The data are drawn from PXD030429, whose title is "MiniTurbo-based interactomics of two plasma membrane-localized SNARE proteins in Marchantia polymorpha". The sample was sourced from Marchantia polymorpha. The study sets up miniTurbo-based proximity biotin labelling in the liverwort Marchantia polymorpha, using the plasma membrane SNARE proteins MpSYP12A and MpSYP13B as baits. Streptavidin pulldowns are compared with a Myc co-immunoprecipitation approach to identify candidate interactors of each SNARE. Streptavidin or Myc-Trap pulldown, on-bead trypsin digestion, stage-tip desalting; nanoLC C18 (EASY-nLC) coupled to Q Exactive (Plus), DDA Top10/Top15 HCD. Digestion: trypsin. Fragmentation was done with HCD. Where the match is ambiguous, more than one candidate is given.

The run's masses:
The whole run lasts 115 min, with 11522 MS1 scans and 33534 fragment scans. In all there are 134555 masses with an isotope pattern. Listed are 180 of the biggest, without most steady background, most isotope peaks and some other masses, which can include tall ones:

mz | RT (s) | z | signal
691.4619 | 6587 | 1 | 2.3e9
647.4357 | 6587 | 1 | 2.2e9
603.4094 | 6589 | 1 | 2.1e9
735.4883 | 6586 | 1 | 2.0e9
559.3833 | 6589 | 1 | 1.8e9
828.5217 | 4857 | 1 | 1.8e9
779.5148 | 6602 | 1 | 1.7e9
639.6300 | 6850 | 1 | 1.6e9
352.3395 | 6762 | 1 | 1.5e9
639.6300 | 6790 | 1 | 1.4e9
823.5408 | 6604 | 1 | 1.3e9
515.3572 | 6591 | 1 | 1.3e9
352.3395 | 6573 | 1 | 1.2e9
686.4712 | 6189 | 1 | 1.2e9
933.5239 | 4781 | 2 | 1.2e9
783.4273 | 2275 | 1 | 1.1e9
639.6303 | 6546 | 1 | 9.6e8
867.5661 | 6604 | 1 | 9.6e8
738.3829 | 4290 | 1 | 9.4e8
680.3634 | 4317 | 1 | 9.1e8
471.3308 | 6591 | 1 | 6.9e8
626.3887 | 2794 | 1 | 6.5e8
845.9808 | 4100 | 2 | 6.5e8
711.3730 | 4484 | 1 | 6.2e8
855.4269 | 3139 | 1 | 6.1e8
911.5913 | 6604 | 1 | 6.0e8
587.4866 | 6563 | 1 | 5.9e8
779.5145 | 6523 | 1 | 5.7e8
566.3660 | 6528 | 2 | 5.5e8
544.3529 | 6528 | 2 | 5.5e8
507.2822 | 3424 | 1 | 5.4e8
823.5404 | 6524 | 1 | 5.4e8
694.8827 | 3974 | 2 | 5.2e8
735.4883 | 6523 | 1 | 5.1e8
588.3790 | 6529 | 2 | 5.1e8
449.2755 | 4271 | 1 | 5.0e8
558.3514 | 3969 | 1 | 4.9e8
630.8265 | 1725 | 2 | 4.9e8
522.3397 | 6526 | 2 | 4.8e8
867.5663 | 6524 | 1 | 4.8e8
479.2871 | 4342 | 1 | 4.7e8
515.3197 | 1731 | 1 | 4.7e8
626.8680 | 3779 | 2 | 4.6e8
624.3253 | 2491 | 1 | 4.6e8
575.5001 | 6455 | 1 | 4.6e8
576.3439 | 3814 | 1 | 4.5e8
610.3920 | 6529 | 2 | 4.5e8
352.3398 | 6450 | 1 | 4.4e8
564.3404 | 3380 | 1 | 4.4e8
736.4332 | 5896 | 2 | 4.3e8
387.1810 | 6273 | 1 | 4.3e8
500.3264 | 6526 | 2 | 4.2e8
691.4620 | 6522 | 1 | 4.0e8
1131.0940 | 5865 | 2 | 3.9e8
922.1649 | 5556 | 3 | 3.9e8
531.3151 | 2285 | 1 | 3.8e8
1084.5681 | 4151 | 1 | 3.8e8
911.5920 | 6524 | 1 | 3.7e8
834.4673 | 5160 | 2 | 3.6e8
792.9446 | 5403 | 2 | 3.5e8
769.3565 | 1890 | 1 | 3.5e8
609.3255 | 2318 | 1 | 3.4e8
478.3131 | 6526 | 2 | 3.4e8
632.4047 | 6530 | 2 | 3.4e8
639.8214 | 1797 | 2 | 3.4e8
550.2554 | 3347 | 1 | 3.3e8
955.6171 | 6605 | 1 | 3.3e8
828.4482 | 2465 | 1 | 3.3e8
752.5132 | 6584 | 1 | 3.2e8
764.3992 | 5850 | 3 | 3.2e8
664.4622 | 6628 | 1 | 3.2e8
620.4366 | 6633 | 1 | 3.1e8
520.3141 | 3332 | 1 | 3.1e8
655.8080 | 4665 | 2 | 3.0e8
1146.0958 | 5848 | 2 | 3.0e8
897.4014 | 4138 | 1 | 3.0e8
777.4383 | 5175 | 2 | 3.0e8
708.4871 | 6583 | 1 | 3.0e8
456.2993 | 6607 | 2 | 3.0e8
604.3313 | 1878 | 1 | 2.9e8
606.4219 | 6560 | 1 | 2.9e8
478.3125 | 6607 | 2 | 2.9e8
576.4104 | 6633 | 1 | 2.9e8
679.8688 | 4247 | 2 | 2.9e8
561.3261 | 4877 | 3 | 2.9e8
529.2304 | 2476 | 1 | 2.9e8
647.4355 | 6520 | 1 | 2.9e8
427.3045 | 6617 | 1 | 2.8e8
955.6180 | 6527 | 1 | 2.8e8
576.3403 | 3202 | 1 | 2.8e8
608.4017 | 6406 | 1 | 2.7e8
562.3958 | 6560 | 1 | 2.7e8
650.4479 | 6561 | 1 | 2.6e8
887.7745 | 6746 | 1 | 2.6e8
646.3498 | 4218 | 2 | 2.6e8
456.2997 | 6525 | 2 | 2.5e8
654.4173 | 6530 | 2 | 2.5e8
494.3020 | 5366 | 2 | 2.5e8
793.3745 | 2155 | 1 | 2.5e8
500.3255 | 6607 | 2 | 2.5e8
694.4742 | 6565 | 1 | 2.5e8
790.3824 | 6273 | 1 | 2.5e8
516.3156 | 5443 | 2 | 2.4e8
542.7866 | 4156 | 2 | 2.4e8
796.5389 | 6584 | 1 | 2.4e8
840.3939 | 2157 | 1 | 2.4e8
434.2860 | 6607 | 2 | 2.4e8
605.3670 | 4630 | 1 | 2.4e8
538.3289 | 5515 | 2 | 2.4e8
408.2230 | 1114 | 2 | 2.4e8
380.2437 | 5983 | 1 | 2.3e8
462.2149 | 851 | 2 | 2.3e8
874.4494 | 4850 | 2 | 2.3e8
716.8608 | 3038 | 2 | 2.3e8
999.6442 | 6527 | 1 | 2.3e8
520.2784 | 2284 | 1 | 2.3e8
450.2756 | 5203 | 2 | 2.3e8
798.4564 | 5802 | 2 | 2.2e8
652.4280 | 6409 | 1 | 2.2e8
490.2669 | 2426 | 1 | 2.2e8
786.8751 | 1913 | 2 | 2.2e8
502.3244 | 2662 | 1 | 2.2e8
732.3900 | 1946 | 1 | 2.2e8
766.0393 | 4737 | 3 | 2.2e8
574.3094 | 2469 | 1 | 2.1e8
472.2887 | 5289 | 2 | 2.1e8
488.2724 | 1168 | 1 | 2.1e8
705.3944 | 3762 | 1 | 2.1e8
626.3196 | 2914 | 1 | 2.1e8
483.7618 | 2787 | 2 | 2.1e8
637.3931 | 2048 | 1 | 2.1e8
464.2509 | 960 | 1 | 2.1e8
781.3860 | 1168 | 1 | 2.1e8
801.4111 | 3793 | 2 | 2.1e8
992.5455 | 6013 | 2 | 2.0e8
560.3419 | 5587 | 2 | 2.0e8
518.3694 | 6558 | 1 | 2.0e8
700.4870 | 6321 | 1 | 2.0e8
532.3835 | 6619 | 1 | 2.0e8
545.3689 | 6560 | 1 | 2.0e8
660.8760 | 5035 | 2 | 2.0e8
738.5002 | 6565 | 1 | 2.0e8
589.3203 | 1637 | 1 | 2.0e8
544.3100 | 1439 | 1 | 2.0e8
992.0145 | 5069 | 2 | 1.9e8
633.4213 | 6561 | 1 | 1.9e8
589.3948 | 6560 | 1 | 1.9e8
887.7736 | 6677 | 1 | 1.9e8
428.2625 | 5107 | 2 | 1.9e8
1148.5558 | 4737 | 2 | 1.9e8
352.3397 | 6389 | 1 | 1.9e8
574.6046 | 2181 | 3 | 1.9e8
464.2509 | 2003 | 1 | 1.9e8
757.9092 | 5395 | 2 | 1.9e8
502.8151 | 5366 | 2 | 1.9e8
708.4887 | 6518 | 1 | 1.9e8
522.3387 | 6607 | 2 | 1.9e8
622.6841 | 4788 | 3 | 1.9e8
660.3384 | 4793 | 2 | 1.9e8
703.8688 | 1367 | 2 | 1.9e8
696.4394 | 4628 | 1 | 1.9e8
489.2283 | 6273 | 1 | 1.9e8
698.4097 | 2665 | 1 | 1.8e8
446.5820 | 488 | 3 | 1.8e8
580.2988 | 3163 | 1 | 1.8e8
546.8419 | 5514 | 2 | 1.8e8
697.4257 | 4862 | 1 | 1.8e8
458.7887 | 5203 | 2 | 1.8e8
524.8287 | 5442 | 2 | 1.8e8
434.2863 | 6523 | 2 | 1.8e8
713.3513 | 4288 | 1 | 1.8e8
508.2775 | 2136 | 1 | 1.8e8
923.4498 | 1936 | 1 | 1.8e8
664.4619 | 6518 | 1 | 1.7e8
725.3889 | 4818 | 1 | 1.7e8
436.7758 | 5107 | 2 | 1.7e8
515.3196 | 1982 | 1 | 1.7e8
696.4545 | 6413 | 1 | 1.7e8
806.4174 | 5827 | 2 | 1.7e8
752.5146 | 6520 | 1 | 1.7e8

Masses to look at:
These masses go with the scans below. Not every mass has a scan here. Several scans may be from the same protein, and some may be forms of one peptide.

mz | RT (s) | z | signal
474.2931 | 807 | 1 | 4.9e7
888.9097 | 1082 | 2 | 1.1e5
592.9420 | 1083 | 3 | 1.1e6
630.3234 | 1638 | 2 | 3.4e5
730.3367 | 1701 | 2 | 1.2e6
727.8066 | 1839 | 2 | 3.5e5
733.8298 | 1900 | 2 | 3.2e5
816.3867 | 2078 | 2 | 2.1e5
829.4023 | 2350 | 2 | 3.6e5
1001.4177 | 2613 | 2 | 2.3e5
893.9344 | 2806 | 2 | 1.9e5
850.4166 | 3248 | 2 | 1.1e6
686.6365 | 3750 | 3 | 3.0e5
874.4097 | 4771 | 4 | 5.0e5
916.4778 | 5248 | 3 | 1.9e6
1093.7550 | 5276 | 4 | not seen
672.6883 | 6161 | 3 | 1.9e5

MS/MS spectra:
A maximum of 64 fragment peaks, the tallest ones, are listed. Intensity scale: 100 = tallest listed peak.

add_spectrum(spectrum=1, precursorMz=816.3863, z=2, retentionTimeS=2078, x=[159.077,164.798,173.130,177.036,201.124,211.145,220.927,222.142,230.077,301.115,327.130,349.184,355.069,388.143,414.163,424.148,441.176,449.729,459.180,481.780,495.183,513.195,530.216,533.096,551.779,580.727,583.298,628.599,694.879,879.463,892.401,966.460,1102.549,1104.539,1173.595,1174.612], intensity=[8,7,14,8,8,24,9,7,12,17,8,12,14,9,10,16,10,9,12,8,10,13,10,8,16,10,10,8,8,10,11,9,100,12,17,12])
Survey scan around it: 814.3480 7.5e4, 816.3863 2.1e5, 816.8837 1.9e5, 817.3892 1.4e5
Possible peptides:
  SANDAAPLESNGGVSSR (fairly high)
What each peak is:
y11 1102.549
internal PL 211.145
y12 1173.595
internal AND 301.115
y11^2 551.779
b6-17 513.195
y3 349.184
internal ND 230.077
b5 459.180
y9 892.401
b5-18 441.176
b6 530.216
b4 388.143
b2 159.077

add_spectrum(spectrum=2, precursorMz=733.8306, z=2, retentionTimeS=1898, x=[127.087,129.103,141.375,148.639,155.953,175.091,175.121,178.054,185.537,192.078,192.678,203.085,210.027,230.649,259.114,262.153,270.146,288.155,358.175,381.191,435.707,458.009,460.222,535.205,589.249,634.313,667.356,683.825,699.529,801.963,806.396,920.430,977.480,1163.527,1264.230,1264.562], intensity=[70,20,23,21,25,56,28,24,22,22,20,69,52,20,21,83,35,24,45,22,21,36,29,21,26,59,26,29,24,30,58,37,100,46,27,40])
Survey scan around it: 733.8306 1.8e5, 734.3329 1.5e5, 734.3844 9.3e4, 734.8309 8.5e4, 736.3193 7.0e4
Possible peptides:
  AMTGEGNATGSLDSR (high)
What each peak is:
y10 977.480
y2 262.153
b2 203.085
y6 634.313
y8 806.396
a2 175.091
y12 1163.527
y13 1264.562
y9 920.430
y1 175.121

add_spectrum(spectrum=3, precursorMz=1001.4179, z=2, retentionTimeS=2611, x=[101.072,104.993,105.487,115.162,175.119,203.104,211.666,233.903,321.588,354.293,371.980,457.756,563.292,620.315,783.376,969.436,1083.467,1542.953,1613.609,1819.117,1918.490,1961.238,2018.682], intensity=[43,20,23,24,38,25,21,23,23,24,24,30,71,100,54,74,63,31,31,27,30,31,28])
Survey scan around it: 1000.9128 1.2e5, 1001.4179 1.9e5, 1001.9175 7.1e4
Possible peptides:
  GSQDDGSGDVNGEYGPGAYR picked at isotope +1 (fairly high)
What each peak is:
y6 620.315
y9 969.436
y5 563.292
y10 1083.467
y7 783.376
Q immonium 101.072
y1 175.119

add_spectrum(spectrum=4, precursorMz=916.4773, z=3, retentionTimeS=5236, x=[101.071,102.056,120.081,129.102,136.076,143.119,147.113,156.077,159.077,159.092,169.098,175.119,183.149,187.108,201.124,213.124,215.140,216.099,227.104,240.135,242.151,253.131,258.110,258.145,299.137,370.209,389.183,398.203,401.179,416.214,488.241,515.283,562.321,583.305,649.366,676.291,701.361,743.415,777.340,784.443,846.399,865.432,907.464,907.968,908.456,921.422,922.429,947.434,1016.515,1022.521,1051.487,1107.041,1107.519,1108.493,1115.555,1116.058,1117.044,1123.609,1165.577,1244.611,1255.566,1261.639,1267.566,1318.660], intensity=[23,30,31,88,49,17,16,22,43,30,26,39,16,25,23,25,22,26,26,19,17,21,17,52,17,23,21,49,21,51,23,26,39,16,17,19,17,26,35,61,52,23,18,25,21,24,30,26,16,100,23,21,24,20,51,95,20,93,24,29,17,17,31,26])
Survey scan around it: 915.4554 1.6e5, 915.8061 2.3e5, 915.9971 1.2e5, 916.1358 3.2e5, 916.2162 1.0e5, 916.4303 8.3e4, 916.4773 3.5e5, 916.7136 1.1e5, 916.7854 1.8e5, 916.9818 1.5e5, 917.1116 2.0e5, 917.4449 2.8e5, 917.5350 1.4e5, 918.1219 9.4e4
Possible peptides:
  TGVSAVWPGWGHASEVPELPEQLAAR picked at isotope +3 (fairly high)
What each peak is:
y19^2 1022.521
y20^2 13C 1116.058
y10 1123.609
b3 258.145
b5 416.214
y20^2 1115.555
b5-18 398.203
b2 159.077
y1 175.119
W immonium 159.092
E immonium 102.056
b6 515.283
Q immonium 101.071
y20-17^2 1107.041
b3-18 240.135
b7 701.361

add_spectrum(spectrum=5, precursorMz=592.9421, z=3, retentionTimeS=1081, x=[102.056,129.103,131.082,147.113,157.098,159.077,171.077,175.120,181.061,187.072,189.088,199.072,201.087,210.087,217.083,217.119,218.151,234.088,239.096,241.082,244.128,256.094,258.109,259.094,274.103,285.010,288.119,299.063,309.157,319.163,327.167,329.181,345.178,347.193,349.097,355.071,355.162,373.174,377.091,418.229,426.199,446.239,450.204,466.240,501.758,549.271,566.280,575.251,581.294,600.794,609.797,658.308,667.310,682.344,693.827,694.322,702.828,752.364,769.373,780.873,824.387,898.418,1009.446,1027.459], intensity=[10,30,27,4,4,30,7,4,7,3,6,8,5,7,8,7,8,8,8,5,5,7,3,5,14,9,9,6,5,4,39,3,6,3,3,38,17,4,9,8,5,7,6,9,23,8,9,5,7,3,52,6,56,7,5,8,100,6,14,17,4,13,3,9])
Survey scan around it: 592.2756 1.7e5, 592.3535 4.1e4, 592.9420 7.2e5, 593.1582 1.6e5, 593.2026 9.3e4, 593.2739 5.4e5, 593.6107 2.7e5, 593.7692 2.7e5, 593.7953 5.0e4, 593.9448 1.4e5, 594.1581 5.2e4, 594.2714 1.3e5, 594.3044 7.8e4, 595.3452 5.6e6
Possible peptides:
  ESGVADSEAGSNARPSSR (high)
What each peak is:
y14^2 702.828
y13^2 667.310
y12^2 609.797
internal AD-28 159.077
internal GV-28 129.103
y10^2 501.758
y16^2 780.873
b4-18 355.162
b3 274.103
a1 102.056
y9^2 466.240
internal SEA 288.119
y11^2 566.280
y14-17^2 694.322
b2-18 199.072
b2 217.083
b3-18 256.094
y4 446.239
a4 345.178
y15^2 752.364
a2 189.088
y13-18^2 658.308
y14-18^2 693.827
internal EA 201.087
internal SGV 244.128
b5-18 426.199
y1 175.120
b4 373.174
internal GV 157.098
y17^2 824.387
y12-18^2 600.794
internal AD 187.072
internal EAG 258.109

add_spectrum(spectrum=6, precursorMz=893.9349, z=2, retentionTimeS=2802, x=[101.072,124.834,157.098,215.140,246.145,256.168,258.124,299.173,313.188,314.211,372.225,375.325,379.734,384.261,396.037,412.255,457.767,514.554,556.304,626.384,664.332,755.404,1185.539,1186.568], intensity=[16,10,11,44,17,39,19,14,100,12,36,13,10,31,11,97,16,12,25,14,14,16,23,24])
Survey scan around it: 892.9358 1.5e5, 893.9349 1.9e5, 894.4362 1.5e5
Possible peptides:
  GVVMNVNADQNSPSPAGK picked at isotope +2 (fairly high)
What each peak is:
b3 256.168
y4 372.225
y6 556.304
y12 1185.539
Q immonium 101.072
b2 157.098

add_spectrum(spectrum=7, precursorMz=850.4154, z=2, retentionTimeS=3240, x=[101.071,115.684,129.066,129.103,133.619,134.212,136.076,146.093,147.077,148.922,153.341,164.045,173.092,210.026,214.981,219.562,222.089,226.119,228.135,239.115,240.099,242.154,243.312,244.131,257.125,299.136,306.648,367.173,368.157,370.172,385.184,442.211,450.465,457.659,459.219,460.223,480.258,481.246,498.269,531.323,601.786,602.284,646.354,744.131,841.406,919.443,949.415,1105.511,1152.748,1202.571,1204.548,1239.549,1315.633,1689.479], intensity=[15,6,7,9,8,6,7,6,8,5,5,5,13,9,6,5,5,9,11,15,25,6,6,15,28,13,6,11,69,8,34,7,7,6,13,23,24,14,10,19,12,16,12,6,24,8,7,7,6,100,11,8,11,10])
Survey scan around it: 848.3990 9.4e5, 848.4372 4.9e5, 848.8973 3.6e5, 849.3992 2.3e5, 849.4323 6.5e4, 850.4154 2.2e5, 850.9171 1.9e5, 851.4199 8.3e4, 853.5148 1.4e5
Possible peptides:
  QQQLPGESADDLGVSR (fairly high)
What each peak is:
y12 1202.571
b3-17 368.157
b3 385.184
b2 257.125
b2-17 240.099
p-18^2 841.406
b4-18 480.258
y9^2 460.223
y5 531.323
y12^2 13C 602.284
a1 101.071
internal GVS 244.131
b2-18 239.115
b4-17 481.246
y6 646.354
y12^2 601.786
y13 1315.633
b3-18 367.173
b4 498.269
internal GVS-18 226.119
y9 919.443
y11 1105.511

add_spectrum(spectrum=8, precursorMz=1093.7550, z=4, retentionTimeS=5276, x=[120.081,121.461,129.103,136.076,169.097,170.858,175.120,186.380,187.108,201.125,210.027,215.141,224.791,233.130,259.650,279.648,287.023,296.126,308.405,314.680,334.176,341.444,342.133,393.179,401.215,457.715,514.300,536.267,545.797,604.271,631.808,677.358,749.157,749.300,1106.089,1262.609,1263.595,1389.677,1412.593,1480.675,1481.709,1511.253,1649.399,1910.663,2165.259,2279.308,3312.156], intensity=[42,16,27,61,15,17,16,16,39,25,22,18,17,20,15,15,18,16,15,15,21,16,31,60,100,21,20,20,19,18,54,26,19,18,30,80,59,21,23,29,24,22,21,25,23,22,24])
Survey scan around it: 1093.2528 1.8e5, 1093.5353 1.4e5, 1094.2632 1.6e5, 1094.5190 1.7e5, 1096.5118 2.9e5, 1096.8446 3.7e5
Possible peptides:
  TAVNMESEISTDQQNAGNVEKDSANASVFAPEDLMYIPER picked at isotope +1 (very low)
  TAVNMESEISTDQQNAGNVEKDSAN[Deamidated]ASVFAPEDLMYIPER (very low)
  TAVNMESEISTDQQN[Deamidated]AGNVEKDSANASVFAPEDLMYIPER (very low)
  TAVNMESEISTDQQNAGN[Deamidated]VEKDSANASVFAPEDLMYIPER (very low)
The extra dalton could be deamidation or an isotope peak.
What each peak is (top candidate):
y3 401.215
y10 1262.609
Y immonium 136.076
y10^2 631.808
F immonium 120.081
y5 677.358
internal SVF 334.176
y4 514.300
y1 175.120

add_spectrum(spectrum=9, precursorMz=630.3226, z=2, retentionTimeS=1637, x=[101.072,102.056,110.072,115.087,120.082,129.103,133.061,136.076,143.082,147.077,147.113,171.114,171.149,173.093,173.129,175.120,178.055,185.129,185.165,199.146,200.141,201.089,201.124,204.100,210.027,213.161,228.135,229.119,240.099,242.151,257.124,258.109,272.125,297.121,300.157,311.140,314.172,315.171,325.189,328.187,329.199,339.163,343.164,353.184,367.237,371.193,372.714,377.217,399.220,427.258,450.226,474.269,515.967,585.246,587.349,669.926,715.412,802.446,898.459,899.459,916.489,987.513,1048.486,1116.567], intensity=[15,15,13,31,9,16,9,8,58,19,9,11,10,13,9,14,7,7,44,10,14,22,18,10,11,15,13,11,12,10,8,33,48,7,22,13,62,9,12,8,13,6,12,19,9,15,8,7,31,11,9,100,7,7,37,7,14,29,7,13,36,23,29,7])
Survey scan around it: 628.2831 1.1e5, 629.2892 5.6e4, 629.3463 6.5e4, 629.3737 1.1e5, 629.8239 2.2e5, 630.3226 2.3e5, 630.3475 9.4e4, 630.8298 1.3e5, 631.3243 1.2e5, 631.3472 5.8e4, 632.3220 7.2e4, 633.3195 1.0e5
Possible peptides:
  AAEANSQLPTTR picked at isotope +1 (high)
What each peak is:
y4 474.269
b2 143.082
b3 272.125
y5 587.349
y8 916.489
a2 115.087
y7 802.446
internal PTT 300.157
E immonium 102.056
Q immonium 101.072
y6 715.412
y1 175.120
y8-17 899.459
b4 343.164
y3 377.217
y10 1116.567

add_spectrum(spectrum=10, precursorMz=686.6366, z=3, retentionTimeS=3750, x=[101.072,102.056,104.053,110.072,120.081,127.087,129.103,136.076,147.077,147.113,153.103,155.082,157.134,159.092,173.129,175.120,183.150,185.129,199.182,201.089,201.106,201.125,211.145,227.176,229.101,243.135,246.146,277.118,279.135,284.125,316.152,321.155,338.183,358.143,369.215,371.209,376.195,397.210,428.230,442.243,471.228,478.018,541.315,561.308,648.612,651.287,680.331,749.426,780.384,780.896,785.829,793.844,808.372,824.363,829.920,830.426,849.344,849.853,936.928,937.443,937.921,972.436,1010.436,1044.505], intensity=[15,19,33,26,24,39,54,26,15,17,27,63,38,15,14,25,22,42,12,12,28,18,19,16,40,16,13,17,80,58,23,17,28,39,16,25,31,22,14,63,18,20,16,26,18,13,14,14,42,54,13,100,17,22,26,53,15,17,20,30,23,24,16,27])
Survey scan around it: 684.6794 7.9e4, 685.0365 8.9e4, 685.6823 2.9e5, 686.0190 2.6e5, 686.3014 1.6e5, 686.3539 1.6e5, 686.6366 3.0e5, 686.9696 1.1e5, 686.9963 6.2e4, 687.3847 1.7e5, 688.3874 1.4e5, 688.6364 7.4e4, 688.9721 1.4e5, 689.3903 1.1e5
Possible peptides:
  LPMEPGMYQGEHGYEYR picked at isotope +1 (fairly high)
What each peak is:
y13^2 793.844
internal EPG 284.125
internal PME 358.143
M immonium 104.053
y2 338.183
H immonium 110.072
Y immonium 136.076
y1 175.120
a2 183.150
y6 824.363
b2 211.145
E immonium 102.056
y16^3 648.612
b4 471.228
y2-17 321.155
y14-17^2 849.853
y8 1010.436
Q immonium 101.072
y10^2 651.287

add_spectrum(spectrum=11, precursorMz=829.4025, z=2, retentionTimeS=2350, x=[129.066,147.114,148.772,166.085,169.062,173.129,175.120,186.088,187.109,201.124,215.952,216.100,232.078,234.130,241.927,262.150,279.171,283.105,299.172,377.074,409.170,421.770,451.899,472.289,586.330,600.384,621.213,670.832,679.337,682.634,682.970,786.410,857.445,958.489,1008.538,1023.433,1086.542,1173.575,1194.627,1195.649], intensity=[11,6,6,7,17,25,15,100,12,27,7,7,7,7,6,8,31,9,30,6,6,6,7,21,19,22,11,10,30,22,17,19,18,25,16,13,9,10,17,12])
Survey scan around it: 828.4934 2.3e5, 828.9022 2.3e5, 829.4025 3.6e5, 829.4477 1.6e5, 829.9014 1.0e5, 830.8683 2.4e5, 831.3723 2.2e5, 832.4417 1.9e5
Possible peptides:
  GQNPSSQTAAENPLSR picked at isotope +1 (high)
What each peak is:
b2 186.088
y13^2 679.337
internal LS 201.124
internal LS-28 173.129
y9 958.489
y4 472.289
y5 586.330
y7 786.410
y8 857.445
b2-17 169.062
y1 175.120
y13-17^2 670.832
y11 1173.575
b3-17 283.105
y10 1086.542
y2 262.150
internal SQ 216.100

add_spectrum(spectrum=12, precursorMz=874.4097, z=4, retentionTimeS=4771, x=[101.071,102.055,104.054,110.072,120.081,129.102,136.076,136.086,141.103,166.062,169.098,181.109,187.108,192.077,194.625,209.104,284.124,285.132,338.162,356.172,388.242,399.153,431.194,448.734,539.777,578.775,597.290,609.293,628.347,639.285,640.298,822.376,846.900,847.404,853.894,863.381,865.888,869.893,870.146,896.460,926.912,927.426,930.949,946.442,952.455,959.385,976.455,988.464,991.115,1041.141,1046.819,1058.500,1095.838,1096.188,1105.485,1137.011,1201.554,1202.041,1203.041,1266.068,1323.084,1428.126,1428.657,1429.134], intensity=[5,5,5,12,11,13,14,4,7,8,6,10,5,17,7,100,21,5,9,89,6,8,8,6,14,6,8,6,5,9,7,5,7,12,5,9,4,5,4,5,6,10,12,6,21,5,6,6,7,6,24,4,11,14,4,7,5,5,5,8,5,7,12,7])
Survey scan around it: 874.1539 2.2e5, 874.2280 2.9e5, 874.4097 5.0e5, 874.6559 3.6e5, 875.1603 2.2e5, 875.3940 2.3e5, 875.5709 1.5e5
Possible peptides:
  AHFPADPLDQEGTYVKESEADDSFMLPDRGR picked at isotope +1 (fairly high)
What each peak is:
b2 209.104
b3 356.172
y28^3 1046.819
internal PAD 284.124
y25^3 952.455
y9^2 539.777
Y immonium 136.076
H immonium 110.072
y29^3 1095.838
F immonium 120.081
a2 181.109
b6 639.285
b3-18 338.162
internal FPAD 431.194
y10^2 597.290
internal PA-28 141.103
y3^2 194.625
internal PLDQEG 640.298
y20^2 1137.011
internal PA 169.098
y3 388.242
y17^2 976.455
y16^2 926.912
b9-18 946.442
p-17^4 869.893
y21^2 1201.554
Q immonium 101.071
y23^2 1323.084
E immonium 102.055
M immonium 104.054
p-17^4 13C 870.146

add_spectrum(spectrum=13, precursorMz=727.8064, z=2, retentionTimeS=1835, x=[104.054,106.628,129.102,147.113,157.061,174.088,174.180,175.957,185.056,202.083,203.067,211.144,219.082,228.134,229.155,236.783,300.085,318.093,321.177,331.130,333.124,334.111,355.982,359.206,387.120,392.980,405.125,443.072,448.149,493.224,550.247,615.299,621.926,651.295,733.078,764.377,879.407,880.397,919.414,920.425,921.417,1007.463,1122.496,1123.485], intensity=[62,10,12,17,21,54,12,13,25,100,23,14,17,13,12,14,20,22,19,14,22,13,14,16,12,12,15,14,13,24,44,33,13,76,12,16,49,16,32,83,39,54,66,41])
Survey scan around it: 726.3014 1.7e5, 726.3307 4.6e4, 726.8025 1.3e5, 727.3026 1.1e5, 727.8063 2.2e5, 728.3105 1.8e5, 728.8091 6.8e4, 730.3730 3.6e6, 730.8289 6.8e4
Possible peptides:
  NSMDGADITGGDSSK (high)
What each peak is:
b2 202.083
y7 651.295
y12 1122.496
M immonium 104.054
a2 174.088
y11 1007.463
y9 879.407
y6 550.247
b2-17 185.056
y5 493.224
internal DS 203.067
b3 333.124
y3 321.177
internal SM 219.082
y1 147.113
y8 764.377
b4 448.149
y1-18 129.102

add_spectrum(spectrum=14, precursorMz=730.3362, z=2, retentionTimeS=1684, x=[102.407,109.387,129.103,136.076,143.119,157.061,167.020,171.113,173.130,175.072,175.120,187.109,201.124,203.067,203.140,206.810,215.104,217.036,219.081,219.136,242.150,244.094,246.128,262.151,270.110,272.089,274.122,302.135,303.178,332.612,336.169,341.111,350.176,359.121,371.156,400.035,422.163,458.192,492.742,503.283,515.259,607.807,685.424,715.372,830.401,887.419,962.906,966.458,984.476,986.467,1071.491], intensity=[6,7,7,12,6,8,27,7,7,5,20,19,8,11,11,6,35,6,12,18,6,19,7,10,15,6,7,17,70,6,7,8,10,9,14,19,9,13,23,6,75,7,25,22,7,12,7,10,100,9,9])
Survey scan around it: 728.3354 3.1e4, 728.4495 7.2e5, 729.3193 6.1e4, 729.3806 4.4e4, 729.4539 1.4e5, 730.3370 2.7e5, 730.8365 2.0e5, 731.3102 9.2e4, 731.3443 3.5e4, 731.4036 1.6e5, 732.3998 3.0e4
Possible peptides:
  VDSSSPGDTVPDQR (high)
What each peak is:
y9 984.476
y4 515.259
y2 303.178
b2 215.104
y9^2 492.742
y6 715.372
y1 175.120
a2 187.109
internal DQ 244.094
b3 302.135
internal PGD 270.110
b4-18 371.156
b5-18 458.192
y8 887.419
internal DS 203.067
y9-18 966.458
internal SS-18 157.061
internal TV 201.124
y7 830.401
internal TV-28 173.130
internal SS 175.072

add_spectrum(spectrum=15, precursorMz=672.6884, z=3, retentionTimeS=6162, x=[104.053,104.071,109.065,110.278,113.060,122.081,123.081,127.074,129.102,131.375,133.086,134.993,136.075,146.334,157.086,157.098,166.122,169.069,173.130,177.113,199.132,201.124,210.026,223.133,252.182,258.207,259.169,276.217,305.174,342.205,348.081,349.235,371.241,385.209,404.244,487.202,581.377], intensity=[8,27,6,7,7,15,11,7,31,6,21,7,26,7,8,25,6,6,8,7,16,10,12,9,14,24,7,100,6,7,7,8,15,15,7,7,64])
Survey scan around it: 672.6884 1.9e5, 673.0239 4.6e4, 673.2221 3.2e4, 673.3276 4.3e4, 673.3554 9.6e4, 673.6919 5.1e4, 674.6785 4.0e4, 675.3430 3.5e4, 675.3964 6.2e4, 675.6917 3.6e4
Possible peptides: no reliable match

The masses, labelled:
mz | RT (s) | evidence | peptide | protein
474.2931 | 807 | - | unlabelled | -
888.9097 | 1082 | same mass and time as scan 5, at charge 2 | ESGVADSEAGSNARPSSR | Uncharacterized protein (A0A176W5V1)
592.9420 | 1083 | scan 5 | ESGVADSEAGSNARPSSR | Uncharacterized protein (A0A176W5V1)
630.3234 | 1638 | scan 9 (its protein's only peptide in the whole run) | AAEANSQLPTTR picked at isotope +1 | Peroxidase (A0A176WPC6) (rests on one peptide)
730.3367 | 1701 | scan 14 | VDSSSPGDTVPDQR | Uncharacterized protein (A0A176W5V1)
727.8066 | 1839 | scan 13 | NSMDGADITGGDSSK | COP1-interacting protein 7 (A0A176VPS5)
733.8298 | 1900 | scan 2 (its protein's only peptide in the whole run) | AMTGEGNATGSLDSR | Tubulin gamma chain (A0A176WLS3) (rests on one peptide)
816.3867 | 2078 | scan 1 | SANDAAPLESNGGVSSR | COP1-interacting protein 7 (A0A176VPS5)
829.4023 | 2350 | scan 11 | GQNPSSQTAAENPLSR picked at isotope +1 | COP1-interacting protein 7 (A0A176VPS5)
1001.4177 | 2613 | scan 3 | GSQDDGSGDVNGEYGPGAYR picked at isotope +1 | COP1-interacting protein 7 (A0A176VPS5)
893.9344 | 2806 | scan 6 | GVVMNVNADQNSPSPAGK picked at isotope +2 | COP1-interacting protein 7 (A0A176VPS5)
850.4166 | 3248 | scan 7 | QQQLPGESADDLGVSR | Uncharacterized protein (A0A176W5V1)
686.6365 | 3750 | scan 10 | LPMEPGMYQGEHGYEYR picked at isotope +1 | COP1-interacting protein 7 (A0A176VPS5)
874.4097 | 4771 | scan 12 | AHFPADPLDQEGTYVKESEADDSFMLPDRGR picked at isotope +1 | COP1-interacting protein 7 (A0A176VPS5)
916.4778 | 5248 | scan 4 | TGVSAVWPGWGHASEVPELPEQLAAR picked at isotope +3 | Uncharacterized protein (A0A176WL04)
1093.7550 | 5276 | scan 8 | TAVNMESEISTDQQNAGNVEKDSANASVFAPEDLMYIPER picked at isotope +1 (only a guess) | COP1-interacting protein 7 (A0A176VPS5), if the peptide is right
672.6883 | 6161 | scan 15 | unlabelled | -

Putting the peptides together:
- Scans 1, 3, 6, 10, 11, 12 and 13: 7 peptides of COP1-interacting protein 7 (AXG93_3544s1010, A0A176VPS5). These scans cover residues 207-221, 371-390, 435-451, 685-702, 989-1019, 1336-1351 and 1395-1411 of its 1965 residues. Scan 8 may belong here too.
- Scans 5, 7 and 14: 3 peptides of Uncharacterized protein (AXG93_115s1070, A0A176W5V1). These scans cover residues 390-405, 620-637 and 690-703 of its 1081 residues.